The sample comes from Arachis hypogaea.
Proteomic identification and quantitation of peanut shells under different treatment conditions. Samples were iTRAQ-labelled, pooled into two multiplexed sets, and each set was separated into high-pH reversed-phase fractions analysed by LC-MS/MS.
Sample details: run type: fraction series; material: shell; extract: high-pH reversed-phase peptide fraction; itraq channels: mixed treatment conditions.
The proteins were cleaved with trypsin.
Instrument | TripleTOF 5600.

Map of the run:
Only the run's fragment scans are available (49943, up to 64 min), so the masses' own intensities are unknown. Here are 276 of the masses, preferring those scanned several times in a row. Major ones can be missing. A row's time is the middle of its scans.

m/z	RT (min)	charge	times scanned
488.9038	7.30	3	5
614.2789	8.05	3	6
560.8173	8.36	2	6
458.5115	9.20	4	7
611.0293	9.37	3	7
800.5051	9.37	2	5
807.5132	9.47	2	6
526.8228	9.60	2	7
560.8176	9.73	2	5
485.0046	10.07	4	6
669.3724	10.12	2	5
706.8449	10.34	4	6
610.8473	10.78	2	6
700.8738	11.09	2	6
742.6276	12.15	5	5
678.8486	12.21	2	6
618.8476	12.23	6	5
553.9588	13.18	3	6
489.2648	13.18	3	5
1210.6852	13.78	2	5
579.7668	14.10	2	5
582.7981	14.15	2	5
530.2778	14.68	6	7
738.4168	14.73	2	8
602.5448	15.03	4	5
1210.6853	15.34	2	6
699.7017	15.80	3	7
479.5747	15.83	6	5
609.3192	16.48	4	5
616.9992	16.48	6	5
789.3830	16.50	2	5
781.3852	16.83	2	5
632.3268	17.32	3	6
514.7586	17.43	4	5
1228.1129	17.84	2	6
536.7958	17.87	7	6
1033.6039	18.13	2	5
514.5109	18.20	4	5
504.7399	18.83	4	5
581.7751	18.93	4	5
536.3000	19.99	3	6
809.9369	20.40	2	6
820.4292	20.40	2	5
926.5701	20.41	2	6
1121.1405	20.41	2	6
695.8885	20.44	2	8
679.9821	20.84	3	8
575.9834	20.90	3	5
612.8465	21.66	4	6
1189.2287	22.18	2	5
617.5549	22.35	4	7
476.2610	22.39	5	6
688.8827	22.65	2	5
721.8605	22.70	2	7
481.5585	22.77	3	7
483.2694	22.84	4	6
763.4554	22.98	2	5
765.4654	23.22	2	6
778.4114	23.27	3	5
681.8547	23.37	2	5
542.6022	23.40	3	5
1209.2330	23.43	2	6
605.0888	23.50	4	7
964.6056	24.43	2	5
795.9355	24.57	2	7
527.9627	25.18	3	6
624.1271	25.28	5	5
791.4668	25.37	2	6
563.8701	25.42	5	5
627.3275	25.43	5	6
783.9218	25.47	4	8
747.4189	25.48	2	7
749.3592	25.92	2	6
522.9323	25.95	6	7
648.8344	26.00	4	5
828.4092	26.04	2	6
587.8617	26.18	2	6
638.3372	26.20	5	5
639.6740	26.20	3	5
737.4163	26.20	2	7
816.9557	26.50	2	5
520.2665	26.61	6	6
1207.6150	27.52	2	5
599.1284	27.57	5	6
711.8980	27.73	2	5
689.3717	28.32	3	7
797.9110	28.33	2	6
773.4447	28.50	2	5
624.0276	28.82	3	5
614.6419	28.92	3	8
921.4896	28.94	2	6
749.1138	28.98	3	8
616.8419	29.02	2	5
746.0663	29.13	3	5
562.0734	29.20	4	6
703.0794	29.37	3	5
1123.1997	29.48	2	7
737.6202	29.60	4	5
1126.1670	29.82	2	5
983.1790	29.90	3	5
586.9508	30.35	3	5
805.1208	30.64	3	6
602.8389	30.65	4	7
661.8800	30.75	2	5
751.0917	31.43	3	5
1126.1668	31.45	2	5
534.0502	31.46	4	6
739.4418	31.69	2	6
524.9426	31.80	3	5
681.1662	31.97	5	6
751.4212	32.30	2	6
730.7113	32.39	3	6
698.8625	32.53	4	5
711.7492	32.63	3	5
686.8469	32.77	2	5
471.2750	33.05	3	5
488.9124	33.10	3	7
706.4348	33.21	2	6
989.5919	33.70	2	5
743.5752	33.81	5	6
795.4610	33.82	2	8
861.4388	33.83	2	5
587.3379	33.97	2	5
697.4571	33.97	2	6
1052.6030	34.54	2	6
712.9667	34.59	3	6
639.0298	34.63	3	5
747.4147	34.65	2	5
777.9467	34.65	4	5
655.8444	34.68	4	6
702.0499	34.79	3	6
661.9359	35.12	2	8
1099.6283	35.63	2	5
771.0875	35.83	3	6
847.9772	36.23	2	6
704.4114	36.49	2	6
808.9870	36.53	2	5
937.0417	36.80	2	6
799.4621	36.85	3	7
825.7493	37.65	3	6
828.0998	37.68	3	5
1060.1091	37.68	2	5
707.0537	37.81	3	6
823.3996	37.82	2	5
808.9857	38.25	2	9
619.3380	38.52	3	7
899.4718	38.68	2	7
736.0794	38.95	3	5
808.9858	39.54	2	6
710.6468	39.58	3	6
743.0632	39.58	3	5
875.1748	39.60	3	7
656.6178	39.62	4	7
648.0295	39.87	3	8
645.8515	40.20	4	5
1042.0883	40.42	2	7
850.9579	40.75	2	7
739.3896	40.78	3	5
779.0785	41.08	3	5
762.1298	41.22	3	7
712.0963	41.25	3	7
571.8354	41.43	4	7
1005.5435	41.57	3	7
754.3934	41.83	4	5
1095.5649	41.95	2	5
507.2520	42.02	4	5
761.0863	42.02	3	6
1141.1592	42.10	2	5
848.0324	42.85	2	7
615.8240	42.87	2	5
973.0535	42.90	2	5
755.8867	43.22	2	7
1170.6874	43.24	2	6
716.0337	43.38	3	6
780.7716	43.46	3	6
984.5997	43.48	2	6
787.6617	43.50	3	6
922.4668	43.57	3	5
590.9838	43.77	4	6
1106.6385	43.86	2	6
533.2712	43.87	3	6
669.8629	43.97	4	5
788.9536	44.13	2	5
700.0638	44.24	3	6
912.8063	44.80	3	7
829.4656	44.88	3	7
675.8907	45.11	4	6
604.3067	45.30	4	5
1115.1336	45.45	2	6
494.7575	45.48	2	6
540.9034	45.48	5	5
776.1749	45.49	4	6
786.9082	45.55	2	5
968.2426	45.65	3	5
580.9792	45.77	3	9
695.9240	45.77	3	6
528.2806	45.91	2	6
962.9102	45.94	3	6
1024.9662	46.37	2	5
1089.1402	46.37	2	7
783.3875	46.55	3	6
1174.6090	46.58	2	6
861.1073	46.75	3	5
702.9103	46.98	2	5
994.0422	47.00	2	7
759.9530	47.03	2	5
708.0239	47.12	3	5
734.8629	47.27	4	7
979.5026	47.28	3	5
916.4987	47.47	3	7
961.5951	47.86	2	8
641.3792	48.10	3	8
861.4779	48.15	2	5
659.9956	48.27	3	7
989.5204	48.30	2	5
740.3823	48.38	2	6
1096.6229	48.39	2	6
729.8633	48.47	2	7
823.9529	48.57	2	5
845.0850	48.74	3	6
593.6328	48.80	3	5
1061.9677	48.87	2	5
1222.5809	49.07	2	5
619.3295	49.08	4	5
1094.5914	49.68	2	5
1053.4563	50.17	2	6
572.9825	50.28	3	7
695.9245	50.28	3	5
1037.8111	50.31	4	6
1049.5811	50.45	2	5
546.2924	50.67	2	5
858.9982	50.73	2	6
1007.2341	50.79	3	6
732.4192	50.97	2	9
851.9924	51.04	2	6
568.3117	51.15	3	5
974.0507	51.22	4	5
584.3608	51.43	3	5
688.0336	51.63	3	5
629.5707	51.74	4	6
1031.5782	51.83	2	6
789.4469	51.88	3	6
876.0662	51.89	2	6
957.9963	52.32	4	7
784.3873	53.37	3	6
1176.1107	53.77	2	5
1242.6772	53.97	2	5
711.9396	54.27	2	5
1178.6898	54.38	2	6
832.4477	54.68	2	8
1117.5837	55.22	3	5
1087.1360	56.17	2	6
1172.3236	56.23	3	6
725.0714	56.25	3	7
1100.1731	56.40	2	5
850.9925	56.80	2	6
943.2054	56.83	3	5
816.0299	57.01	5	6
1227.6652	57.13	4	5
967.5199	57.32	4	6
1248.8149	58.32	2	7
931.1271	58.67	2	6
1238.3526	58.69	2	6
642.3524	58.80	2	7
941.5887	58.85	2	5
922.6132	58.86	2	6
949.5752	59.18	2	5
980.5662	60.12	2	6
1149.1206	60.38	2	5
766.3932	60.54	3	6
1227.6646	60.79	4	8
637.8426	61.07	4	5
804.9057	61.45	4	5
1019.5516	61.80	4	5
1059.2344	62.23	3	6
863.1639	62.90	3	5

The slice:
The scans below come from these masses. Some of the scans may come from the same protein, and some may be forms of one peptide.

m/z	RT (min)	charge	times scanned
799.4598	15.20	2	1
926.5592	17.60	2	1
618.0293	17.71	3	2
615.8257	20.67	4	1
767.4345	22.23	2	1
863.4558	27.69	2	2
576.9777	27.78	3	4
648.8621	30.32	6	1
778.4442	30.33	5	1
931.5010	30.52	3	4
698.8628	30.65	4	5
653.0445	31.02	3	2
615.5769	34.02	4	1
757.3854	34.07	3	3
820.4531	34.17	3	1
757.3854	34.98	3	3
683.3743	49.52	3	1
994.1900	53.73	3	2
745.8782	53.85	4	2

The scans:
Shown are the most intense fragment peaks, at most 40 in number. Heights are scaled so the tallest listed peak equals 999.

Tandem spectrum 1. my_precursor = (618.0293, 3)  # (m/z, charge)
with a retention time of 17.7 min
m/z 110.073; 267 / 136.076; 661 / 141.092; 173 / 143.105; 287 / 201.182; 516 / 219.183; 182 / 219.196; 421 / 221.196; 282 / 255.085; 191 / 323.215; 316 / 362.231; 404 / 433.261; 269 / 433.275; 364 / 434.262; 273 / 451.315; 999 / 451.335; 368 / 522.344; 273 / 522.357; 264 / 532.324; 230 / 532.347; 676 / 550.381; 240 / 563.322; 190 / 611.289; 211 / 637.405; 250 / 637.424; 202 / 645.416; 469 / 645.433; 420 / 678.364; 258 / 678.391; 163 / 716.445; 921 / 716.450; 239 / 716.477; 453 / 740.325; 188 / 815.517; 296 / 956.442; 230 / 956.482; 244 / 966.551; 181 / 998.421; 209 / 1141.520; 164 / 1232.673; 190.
Interpretation: [iTRAQ8plex]-GAVLAVAGGGSASVK[iTRAQ8plex], probability 0.99
Matched peaks:
y1 451.315
b3 532.347
b4 645.416
b1 362.231
b2 433.275
b6 815.517
y2 550.381
b5 716.450
y3 637.424
y8 966.551

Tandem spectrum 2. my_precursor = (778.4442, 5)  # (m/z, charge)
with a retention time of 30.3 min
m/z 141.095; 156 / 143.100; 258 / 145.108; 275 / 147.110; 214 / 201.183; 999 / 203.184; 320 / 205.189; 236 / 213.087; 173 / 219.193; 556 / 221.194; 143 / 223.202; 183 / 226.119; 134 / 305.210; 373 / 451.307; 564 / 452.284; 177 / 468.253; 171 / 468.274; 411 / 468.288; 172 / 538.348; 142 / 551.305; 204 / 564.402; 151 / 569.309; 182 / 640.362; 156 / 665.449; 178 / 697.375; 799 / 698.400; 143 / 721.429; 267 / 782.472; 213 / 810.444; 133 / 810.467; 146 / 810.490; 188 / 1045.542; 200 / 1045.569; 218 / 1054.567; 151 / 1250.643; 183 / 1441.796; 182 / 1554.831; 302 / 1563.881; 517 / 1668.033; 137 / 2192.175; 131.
Interpretation: [iTRAQ8plex]-YTAGISFSK[iTRAQ8plex]PDSSASIILGDK[iTRAQ8plex]GDTIK[iTRAQ8plex], probability 0.90
Matched peaks:
b4 697.375
b9 1563.881
b1 468.274
y8++ 721.429
a5 782.472
b2-H2O 551.305
b15-H2O++ 1045.542
y3 665.449
b3 640.362
y2 564.402
b15++ 1054.567
b5 810.467
y10 1668.033

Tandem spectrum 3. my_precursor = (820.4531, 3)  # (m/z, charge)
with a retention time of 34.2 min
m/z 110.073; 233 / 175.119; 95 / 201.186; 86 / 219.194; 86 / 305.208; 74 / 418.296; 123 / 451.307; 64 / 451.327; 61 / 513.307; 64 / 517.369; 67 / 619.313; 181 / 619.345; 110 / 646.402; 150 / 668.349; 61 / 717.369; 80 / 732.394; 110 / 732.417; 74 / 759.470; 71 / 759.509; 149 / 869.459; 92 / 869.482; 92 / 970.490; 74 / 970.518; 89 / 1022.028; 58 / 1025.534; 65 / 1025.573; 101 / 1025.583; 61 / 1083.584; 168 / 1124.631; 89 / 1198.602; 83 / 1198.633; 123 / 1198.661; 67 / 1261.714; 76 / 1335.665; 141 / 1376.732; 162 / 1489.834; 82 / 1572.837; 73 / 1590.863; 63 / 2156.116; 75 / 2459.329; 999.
Interpretation: [iTRAQ8plex]-LVELHEVHDLTHLPFAER, probability 0.99
Matched peaks:
p 2459.329
H immonium 110.073
y5 619.313
y9 1083.584
b9 1376.732
b3 646.402
y11 1335.665
b1 418.296
y10 1198.633
y6 732.394
y1 175.119
y7 869.459
y8 970.518
b10 1489.834
b8 1261.714
tag ion 305.208
b11-H2O 1572.837
b2 517.369
b6++ 513.307
b11 1590.863
y11++ 668.349
b6 1025.583

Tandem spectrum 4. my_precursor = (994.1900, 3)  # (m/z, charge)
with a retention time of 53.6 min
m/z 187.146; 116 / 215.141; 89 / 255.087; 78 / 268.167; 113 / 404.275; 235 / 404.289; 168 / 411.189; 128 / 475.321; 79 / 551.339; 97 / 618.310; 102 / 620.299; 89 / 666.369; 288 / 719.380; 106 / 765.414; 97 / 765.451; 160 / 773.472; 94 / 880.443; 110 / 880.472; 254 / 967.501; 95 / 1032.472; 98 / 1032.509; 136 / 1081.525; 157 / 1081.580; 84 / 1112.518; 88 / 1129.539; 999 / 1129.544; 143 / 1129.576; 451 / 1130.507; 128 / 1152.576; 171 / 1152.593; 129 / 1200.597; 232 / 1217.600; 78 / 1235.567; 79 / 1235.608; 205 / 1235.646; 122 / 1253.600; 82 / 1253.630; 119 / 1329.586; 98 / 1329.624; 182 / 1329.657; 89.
Interpretation: [iTRAQ8plex]-VFDVDSNATIATLEAPPSEVWQMR, probability 0.99
Matched peaks:
b3 666.369
b5 880.472
b1 404.275
y10 1200.597
b9-H2O 1235.608
y11 1329.624
b8 1152.576
b4 765.451
b7 1081.525
y9 1129.544
y8 1032.509
PPSE internal 411.189
b9 1253.630
y5 719.380
b2 551.339
b6 967.501
TI internal 215.141
y4 620.299
y9-NH3 1112.518

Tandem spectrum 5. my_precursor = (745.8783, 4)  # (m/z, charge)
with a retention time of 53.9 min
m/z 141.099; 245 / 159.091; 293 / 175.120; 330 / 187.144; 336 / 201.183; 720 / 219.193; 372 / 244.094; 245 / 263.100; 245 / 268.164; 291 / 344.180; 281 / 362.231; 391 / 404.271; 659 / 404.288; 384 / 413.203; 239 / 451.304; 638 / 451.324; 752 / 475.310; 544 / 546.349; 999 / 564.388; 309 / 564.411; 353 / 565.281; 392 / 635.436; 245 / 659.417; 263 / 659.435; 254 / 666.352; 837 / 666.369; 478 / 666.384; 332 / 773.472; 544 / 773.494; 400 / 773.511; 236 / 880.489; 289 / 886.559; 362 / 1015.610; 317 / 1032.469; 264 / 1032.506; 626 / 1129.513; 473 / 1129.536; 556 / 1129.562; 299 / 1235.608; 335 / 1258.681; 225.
Same neutral mass as scan 4, at another charge and at about the same time. Shared peaks include that scan's b3, b5, y8 and y9.
Interpretation: [iTRAQ8plex]-VFDVDSNATIATLEAPPSEVWQMR, probability 0.90
Matched peaks:
y8 1032.506
y9 1129.536
b3 666.369
y9++ 565.281
b1 404.288
b9-H2O 1235.608
y1 175.120
W immonium 159.091
b5 880.489
PSEV internal 413.203

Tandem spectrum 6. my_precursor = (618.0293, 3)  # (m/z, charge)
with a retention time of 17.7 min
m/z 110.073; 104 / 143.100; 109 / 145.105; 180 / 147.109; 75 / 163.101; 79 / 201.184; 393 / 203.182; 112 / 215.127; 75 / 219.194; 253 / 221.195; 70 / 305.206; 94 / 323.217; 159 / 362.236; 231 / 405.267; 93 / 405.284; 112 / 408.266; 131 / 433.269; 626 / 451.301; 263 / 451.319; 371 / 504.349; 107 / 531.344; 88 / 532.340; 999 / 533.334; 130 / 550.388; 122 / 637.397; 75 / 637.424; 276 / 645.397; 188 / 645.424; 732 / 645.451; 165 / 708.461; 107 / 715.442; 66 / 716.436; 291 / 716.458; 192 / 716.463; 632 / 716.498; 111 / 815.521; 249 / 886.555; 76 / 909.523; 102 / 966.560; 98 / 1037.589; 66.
Same precursor as scan 1 and at about the same time. The peaks in common include that scan's b3, b4, b5, b6, y1, y2, y3 and y8.
Interpretation: [iTRAQ8plex]-GAVLAVAGGGSASVK[iTRAQ8plex], probability 0.99
Matched peaks:
b3 532.340
b4 645.424
b5 716.463
b2 433.269
y1 451.319
y3 637.424
b6 815.521
b1 362.236
y2 550.388
a2 405.284
a3 504.349
y4 708.461
y7 909.523
y8 966.560
b7 886.555
y9 1037.589

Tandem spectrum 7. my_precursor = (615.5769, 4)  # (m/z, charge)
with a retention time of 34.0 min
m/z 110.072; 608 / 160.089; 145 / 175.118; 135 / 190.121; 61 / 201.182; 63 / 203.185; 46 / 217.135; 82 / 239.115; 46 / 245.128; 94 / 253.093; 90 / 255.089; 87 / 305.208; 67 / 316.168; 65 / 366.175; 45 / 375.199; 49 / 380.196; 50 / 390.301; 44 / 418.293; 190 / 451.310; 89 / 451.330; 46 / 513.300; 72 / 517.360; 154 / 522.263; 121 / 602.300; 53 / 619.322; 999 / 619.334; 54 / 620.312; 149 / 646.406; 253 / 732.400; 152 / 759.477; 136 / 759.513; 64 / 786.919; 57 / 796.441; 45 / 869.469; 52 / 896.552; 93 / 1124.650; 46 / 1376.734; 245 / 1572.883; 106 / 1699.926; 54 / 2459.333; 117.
Same neutral mass as scan 3, at another charge and at about the same time. The peaks in common include scan 3's b2, b3, b6++, b9, y1, y5, y6 and y7.
Interpretation: [iTRAQ8plex]-LVELHEVHDLTHLPFAER, probability 0.99
Matched peaks:
y5 619.322
H immonium 110.072
b3 646.406
b9 1376.734
b1 418.293
b2 517.360
y6 732.400
b4 759.477
y1 175.118
y4 522.263
p 2459.333
b11-H2O 1572.883
PF internal 245.128
b5 896.552
HD internal 253.093
b6++ 513.300
tag ion 305.208
y5-NH3 602.300
y7 869.469
y3 375.199
b7 1124.650
TH internal 239.115
HEV internal 366.175
a1 390.301

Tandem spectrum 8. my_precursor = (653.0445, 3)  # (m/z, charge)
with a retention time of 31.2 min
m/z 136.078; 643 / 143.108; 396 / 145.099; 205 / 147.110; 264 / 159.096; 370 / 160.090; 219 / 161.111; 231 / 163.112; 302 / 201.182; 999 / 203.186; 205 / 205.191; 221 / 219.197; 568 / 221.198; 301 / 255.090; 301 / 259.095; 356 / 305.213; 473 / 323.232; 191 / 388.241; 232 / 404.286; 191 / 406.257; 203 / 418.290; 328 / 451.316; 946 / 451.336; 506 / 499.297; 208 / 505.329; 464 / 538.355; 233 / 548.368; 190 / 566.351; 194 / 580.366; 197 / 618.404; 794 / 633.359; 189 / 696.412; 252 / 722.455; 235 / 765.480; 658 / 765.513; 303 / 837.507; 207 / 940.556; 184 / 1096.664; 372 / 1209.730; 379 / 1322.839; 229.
Interpretation: unidentified

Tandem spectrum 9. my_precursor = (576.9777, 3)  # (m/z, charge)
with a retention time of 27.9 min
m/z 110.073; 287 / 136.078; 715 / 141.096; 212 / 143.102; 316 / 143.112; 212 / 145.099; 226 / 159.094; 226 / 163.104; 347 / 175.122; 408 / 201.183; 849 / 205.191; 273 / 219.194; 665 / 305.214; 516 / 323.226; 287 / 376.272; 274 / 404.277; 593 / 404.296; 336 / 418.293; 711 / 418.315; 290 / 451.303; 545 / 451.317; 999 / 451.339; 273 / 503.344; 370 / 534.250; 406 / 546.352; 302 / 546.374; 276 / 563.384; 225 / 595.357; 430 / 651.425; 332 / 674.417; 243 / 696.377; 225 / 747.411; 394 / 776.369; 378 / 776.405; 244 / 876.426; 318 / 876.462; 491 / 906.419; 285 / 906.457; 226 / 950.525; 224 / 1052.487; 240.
Interpretation: [iTRAQ8plex]-LQQFELETEER at M+3, probability 0.99
Matched peaks:
b1 418.293
tag ion 305.214
y1 175.122
y4 534.250
y6 776.369
b2 546.352
b3 674.417
y8 1052.487
b5 950.525

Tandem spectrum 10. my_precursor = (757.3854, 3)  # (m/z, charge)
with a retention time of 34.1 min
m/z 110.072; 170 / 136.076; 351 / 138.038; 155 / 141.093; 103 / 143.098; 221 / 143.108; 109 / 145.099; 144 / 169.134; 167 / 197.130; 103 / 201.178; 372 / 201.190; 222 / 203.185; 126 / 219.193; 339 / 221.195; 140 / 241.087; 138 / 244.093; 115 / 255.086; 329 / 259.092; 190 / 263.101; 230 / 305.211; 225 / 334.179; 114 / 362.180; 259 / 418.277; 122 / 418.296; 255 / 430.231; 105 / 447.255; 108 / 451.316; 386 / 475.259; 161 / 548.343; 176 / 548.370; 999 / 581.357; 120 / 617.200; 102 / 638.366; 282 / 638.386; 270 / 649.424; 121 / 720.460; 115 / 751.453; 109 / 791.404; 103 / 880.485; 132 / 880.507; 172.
Interpretation: FDVLLNEEEDAQFATPK[iTRAQ8plex], probability 0.90
Matched peaks:
y2 548.370
y1 451.316
b2 263.101
tag ion 305.211
b4 475.259
y3 649.424
y4 720.460
a3 334.179

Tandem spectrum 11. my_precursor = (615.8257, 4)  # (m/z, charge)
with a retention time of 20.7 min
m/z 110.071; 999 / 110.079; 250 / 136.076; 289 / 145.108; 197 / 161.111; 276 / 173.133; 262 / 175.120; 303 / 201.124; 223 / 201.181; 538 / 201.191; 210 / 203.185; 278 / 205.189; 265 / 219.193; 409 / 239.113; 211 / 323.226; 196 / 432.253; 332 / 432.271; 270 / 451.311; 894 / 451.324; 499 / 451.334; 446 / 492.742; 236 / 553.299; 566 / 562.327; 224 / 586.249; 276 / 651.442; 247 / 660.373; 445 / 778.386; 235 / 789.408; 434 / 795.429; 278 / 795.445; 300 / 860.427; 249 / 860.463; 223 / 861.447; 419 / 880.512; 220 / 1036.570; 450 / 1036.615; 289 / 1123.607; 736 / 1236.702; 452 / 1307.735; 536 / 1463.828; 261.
Interpretation: [iTRAQ8plex]-RGYNIQSLAVGHAEVEGLSR, probability 0.99
Matched peaks:
H immonium 110.071
b7 1123.607
b7-H2O++ 553.299
b9 1307.735
b8 1236.702
b6 1036.570
y6 660.373
y7 789.408
y4 432.253
y1 175.120
b4 795.445
Y immonium 136.076
b11 1463.828
y8 860.463
SL internal 201.124

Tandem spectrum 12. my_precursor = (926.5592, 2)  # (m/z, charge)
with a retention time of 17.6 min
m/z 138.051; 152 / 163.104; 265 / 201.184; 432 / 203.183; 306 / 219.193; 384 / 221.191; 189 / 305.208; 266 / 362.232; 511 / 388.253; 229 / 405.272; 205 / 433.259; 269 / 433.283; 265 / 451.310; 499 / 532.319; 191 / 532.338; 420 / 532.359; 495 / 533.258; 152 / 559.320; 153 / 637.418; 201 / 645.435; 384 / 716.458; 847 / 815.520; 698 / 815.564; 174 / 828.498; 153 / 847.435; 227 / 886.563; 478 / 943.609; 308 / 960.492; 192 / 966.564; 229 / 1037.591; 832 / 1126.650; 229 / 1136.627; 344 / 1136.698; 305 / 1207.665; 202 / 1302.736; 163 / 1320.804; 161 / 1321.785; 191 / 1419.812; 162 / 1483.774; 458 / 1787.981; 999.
Same neutral mass as scan 1, in a different charge state and at about the same time. The peaks in common include that scan's b1, b3, b5, b6, y1, y3 and y8.
Interpretation: [iTRAQ8plex]-GAVLAVAGGGSASVK[iTRAQ8plex], probability 0.99
Matched peaks:
b5 716.458
y9 1037.591
b6 815.520
b1 362.232
y1 451.310
b7 886.563
b3 532.338
b4 645.435
y8 966.564
b11-H2O 1126.650
a2 405.272
y3 637.418
b13 1302.736
y12 1320.804

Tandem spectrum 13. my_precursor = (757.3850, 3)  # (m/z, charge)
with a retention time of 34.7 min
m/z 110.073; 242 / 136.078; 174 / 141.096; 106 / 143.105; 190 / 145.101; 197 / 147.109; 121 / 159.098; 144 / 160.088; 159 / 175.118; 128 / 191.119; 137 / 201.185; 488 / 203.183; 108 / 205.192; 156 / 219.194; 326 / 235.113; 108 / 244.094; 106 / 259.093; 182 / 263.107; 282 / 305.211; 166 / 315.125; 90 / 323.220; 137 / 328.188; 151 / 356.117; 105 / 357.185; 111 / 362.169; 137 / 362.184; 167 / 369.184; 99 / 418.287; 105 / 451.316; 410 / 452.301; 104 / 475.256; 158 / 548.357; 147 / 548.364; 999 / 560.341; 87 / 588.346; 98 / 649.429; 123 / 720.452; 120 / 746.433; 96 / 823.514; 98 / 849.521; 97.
The same precursor as scan 10. The peaks in common include scan 10's b2, b4, y1, y2, y3 and y4.
Interpretation: FDVLLNEEEDAQFATPK[iTRAQ8plex], probability 0.99
Matched peaks:
y2 548.364
y1 451.316
b2 263.107
tag ion 305.211
b4 475.256
DVL internal 328.188
b3 362.169
y3 649.429
y4 720.452
b5 588.346
y5-H2O 849.521
a5 560.341

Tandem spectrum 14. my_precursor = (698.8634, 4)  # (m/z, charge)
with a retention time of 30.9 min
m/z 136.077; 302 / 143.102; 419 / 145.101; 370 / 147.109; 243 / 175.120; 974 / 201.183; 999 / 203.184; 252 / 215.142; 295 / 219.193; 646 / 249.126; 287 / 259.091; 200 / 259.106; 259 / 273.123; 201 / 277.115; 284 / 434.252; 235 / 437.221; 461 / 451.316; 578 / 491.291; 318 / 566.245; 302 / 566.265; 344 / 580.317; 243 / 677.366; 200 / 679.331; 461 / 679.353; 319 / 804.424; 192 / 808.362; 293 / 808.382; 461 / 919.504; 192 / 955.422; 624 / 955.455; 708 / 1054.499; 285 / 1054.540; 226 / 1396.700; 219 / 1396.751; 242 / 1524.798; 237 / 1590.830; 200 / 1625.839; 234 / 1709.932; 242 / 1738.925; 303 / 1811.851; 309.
Interpretation: [iTRAQ8plex]-EK[iTRAQ8plex]DEREETLVFEIEFDR, probability 0.99
Matched peaks:
y1 175.120
y7 955.455
y5 679.331
y6 808.382
y3 437.221
y4 566.265
b3++ 491.291
y14 1811.851
b9 1738.925
FE internal 277.115
FE-H2O internal 259.106
b9+++ 580.317
b7 1524.798
b1 434.252
b8 1625.839
y8 1054.540
y2-NH3 273.123
EE internal 259.091
b10++ 919.504
b8-H2O++ 804.424

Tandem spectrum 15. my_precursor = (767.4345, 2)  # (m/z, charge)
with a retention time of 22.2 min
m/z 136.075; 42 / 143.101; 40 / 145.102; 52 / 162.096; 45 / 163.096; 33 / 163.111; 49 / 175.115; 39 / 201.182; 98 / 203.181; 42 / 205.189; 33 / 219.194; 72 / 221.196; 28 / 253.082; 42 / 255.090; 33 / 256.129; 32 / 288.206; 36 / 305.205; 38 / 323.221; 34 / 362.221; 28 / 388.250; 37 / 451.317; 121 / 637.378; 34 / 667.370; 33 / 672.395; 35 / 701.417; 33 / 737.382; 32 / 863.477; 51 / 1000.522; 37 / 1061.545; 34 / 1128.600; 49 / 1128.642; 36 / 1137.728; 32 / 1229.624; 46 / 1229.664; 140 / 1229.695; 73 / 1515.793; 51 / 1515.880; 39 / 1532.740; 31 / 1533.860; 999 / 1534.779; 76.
Interpretation: [iTRAQ8plex]-TSQLEHVFIR, probability 0.90
Matched peaks:
p 1533.860
b8-NH3 1229.664
b5 863.477
y9 1128.600
b6 1000.522
y2 288.206

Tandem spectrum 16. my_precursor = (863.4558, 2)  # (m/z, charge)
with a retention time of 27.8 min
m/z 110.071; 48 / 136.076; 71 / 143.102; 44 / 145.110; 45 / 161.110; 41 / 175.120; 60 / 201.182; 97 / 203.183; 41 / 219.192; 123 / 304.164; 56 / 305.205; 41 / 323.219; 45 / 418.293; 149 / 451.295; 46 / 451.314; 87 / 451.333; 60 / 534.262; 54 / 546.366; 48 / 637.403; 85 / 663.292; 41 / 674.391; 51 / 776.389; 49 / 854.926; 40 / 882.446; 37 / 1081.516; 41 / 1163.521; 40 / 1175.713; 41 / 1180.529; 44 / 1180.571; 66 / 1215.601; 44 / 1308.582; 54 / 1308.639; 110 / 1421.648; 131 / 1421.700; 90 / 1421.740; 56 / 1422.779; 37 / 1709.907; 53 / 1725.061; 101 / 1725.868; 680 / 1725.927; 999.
Interpretation: [iTRAQ8plex]-LQQFELETEER, probability 0.99
Matched peaks:
b1 418.293
y1 175.120
y2 304.164
y10 1308.582
y4 534.262
y6 776.389
b2 546.366
y9 1180.529
y5 663.292
p-NH3++ 854.926
y9-NH3 1163.521
b9 1422.779

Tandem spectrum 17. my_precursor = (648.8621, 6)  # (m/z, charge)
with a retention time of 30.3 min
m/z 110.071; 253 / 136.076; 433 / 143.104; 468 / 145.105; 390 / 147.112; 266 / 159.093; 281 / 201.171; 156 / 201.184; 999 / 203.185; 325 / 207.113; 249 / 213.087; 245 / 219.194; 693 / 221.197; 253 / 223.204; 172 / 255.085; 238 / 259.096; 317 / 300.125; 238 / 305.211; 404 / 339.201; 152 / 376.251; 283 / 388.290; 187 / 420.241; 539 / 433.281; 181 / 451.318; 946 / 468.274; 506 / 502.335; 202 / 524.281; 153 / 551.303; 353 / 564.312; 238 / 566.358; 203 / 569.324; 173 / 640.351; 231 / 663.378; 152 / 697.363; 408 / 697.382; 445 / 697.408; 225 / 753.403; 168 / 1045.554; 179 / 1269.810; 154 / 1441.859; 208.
The same neutral mass as scan 2, at another charge and at about the same time. Shared peaks include scan 2's b1, b3 and b4.
Interpretation: [iTRAQ8plex]-YTAGISFSK[iTRAQ8plex]PDSSASIILGDK[iTRAQ8plex]GDTIK[iTRAQ8plex], probability 0.90
Matched peaks:
y1 451.318
b1 468.274
b4 697.382
Y immonium 136.076
tag ion 305.211
b2-H2O 551.303
b3 640.351
y8 1441.859
b15-H2O++ 1045.554
b2 569.324
y6 1269.810

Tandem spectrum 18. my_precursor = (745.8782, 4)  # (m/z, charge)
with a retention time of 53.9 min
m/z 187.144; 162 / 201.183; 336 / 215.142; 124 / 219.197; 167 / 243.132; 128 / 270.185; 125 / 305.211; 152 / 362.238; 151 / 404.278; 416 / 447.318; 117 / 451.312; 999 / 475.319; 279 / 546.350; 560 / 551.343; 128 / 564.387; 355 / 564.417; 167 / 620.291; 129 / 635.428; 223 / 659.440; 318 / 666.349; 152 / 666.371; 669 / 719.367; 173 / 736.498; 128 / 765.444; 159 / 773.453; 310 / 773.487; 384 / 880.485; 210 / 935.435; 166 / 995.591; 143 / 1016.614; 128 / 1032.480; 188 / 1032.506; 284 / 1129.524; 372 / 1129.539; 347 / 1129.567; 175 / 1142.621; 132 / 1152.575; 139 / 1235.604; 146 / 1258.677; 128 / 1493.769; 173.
The same precursor as scan 5 and at about the same time. Shared peaks include scan 5's b1, b3, b5, y8 and y9.
Interpretation: [iTRAQ8plex]-VFDVDSNATIATLEAPPSEVWQMR, probability 0.90
Matched peaks:
b3 666.371
b1 404.278
y9 1129.539
y8 1032.506
b5 880.485
y5 719.367
y7 935.435
b4 765.444
tag ion 305.211
b9-H2O 1235.604
b8 1152.575
y4 620.291
b2 551.343

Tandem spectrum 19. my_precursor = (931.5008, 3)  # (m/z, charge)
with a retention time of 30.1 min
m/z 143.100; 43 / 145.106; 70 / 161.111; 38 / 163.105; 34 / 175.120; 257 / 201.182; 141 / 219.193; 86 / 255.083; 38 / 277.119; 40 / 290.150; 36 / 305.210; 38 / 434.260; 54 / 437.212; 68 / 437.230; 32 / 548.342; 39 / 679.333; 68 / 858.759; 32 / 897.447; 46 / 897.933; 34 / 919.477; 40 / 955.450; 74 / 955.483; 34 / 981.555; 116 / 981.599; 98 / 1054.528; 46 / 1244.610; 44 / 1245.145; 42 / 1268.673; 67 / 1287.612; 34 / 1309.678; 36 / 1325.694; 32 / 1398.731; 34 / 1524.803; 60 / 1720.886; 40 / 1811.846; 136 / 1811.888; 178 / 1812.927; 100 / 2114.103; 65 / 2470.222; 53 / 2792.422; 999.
The same neutral mass as scan 14, at another charge. Recurring here: scan 14's b1, b7, y1, y3, y5, y7, y8 and y14.
Interpretation: [iTRAQ8plex]-EK[iTRAQ8plex]DEREETLVFEIEFDR, probability 0.99
Matched peaks:
y1 175.120
y14 1811.888
b3 981.599
y7 955.450
y5 679.333
y3 437.212
y10 1268.673
b12 2114.103
b7 1524.803
b1 434.260
y8 1054.528
y14-H2O++ 897.447
b16++ 1309.678
y2 290.150
y14-NH3++ 897.933

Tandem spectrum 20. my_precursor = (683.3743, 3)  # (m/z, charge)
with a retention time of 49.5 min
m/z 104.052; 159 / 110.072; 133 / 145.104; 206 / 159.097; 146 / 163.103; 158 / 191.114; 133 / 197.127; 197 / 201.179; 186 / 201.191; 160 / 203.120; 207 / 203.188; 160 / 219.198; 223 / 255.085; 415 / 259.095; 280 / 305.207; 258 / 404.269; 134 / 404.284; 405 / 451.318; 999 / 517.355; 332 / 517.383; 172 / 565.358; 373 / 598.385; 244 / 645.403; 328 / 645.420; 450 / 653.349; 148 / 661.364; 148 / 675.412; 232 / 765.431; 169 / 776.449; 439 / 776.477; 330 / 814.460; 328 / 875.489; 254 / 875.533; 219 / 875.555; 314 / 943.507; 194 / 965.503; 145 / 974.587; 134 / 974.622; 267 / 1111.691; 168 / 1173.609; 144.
Interpretation: [iTRAQ8plex]-VIQMVVMEDTFK[iTRAQ8plex], probability 0.99
Matched peaks:
y1 451.318
b3 645.420
b1 404.284
b4 776.477
y4 814.460
y2 598.385
b5 875.533
y5 943.507
M immonium 104.052
y7 1173.609
b6 974.587

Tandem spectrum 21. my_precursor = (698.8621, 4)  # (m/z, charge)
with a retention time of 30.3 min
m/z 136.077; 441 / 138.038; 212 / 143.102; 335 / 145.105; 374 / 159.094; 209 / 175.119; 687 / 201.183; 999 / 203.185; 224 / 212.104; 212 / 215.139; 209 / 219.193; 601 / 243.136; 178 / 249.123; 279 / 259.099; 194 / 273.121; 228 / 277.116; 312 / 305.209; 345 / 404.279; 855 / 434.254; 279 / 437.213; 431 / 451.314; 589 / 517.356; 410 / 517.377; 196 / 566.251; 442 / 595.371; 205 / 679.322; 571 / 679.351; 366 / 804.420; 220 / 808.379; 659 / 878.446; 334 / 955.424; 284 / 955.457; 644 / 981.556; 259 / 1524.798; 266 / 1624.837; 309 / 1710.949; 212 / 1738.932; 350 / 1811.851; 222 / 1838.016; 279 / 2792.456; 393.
Same precursor as scan 14. The peaks in common include scan 14's b7, b9, y1, y3, y4, y6, y7 and y14.
Interpretation: [iTRAQ8plex]-EK[iTRAQ8plex]DEREETLVFEIEFDR, probability 0.99
Matched peaks:
y1 175.119
y6 808.379
y7 955.457
y4 566.251
y3 437.213
p 2792.456
y5 679.351
b9 1738.932
tag ion 305.209
b1 434.254
b10 1838.016
b7 1524.798
y2-NH3 273.121
y14 1811.851
b8-H2O++ 804.420
a9 1710.949

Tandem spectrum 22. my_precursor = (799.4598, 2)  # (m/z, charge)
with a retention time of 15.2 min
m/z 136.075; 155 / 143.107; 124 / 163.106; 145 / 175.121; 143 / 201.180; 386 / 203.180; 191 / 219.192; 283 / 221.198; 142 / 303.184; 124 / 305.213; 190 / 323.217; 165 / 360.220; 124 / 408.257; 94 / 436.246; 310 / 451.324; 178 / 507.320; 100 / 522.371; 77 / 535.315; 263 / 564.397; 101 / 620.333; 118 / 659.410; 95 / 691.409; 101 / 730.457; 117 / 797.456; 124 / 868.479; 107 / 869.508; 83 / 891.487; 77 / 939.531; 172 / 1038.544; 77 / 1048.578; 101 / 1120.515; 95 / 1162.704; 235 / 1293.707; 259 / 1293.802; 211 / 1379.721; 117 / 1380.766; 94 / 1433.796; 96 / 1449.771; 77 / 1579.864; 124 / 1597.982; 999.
Interpretation: [iTRAQ8plex]-MVYVAAHAK[iTRAQ8plex], probability 0.99
Matched peaks:
b1 436.246
b2 535.315
y8 1162.704
tag ion 305.213
y1 451.324
b6 939.531
Y immonium 136.075
b4 797.456
y4 730.457
b5 868.479
a2 507.320
y3 659.410
a1 408.257

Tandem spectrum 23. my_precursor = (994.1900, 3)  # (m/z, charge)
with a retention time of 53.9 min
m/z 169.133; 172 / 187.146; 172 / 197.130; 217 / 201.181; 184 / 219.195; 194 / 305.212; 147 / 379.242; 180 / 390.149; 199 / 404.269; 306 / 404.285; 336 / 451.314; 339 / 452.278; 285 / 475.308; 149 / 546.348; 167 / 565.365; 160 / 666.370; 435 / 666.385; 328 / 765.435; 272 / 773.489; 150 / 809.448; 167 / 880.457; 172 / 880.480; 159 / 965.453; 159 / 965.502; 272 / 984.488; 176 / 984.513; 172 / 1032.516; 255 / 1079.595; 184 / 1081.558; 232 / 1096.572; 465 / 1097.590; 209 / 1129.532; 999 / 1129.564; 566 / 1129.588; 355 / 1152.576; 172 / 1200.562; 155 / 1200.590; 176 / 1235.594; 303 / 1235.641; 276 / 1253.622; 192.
The same precursor as scan 4 and at about the same time. Recurring here: scan 4's b1, b3, b4, b5, b8, b9, y9 and y10.
Interpretation: [iTRAQ8plex]-VFDVDSNATIATLEAPPSEVWQMR, probability 0.90
Matched peaks:
y9 1129.532
b3 666.370
b1 404.285
b9-H2O 1235.641
b4 765.435
b7 1081.558
b9 1253.622
y10 1200.590
b8 1152.576
b5 880.480
tag ion 305.212

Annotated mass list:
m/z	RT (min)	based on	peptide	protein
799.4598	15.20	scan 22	[iTRAQ8plex]-MVYVAAHAK[iTRAQ8plex]	DUF7963 domain-containing protein (A0A444YY68)
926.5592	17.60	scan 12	[iTRAQ8plex]-GAVLAVAGGGSASVK[iTRAQ8plex]	Uncharacterized protein (A0A444WP08)
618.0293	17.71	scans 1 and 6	[iTRAQ8plex]-GAVLAVAGGGSASVK[iTRAQ8plex]	Uncharacterized protein (A0A444WP08)
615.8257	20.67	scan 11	[iTRAQ8plex]-RGYNIQSLAVGHAEVEGLSR	ACT domain-containing protein (A0A445DN93)
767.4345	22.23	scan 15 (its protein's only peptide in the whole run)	[iTRAQ8plex]-TSQLEHVFIR	Small nuclear ribonucleoprotein Sm D3 (A0A445AJK8) (rests on one peptide)
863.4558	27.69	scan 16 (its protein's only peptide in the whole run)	[iTRAQ8plex]-LQQFELETEER	Nuclear matrix constituent protein 1-like protein (A0A444Z3J9) (rests on one peptide)
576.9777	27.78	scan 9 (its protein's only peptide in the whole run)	[iTRAQ8plex]-LQQFELETEER at M+3	Nuclear matrix constituent protein 1-like protein (A0A444Z3J9) (rests on one peptide)
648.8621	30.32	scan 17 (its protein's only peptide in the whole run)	[iTRAQ8plex]-YTAGISFSK[iTRAQ8plex]PDSSASIILGDK[iTRAQ8plex]GDTIK[iTRAQ8plex]	Mitochondrial outer membrane protein porin (A0A444ZAL2) (rests on one peptide)
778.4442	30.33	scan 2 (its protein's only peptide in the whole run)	[iTRAQ8plex]-YTAGISFSK[iTRAQ8plex]PDSSASIILGDK[iTRAQ8plex]GDTIK[iTRAQ8plex]	Mitochondrial outer membrane protein porin (A0A444ZAL2) (rests on one peptide)
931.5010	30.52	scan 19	[iTRAQ8plex]-EK[iTRAQ8plex]DEREETLVFEIEFDR	Tyrosinase copper-binding domain-containing protein (A0A444ZWU6)
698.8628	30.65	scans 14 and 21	[iTRAQ8plex]-EK[iTRAQ8plex]DEREETLVFEIEFDR	Tyrosinase copper-binding domain-containing protein (A0A444ZWU6)
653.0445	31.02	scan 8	unknown	-
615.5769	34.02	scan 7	[iTRAQ8plex]-LVELHEVHDLTHLPFAER	ACT domain-containing protein (A0A445DN93)
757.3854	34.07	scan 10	FDVLLNEEEDAQFATPK[iTRAQ8plex]	Tyrosinase copper-binding domain-containing protein (A0A444ZWU6)
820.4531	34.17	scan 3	[iTRAQ8plex]-LVELHEVHDLTHLPFAER	ACT domain-containing protein (A0A445DN93)
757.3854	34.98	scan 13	FDVLLNEEEDAQFATPK[iTRAQ8plex]	Tyrosinase copper-binding domain-containing protein (A0A444ZWU6)
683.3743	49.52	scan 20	[iTRAQ8plex]-VIQMVVMEDTFK[iTRAQ8plex]	DUF7963 domain-containing protein (A0A444YY68)
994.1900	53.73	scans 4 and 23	[iTRAQ8plex]-VFDVDSNATIATLEAPPSEVWQMR	Uncharacterized protein (A0A444WP08)
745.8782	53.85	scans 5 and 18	[iTRAQ8plex]-VFDVDSNATIATLEAPPSEVWQMR	Uncharacterized protein (A0A444WP08)

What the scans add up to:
- Scans 1, 4, 5, 6, 12, 18 and 23: 2 peptides of Uncharacterized protein (Ahy_Scaffold8g108541, A0A444WP08). These scans cover residues 86-109 and 114-128 of its 317 residues.
- Scans 3, 7 and 11: 2 peptides of ACT domain-containing protein (Ahy_A03g010705, A0A445DN93). These scans cover residues 356-375 and 397-414 of its 502 residues.
- Scans 10, 13, 14, 19 and 21: 2 peptides of Tyrosinase copper-binding domain-containing protein (Ahy_B03g063269, A0A444ZWU6). These scans cover residues 464-480 and 486-502 of its 571 residues.
- Scans 20 and 22: 2 peptides of DUF7963 domain-containing protein (Ahy_B05g074165, A0A444YY68). These scans cover residues 535-546 and 786-794 of its 832 residues.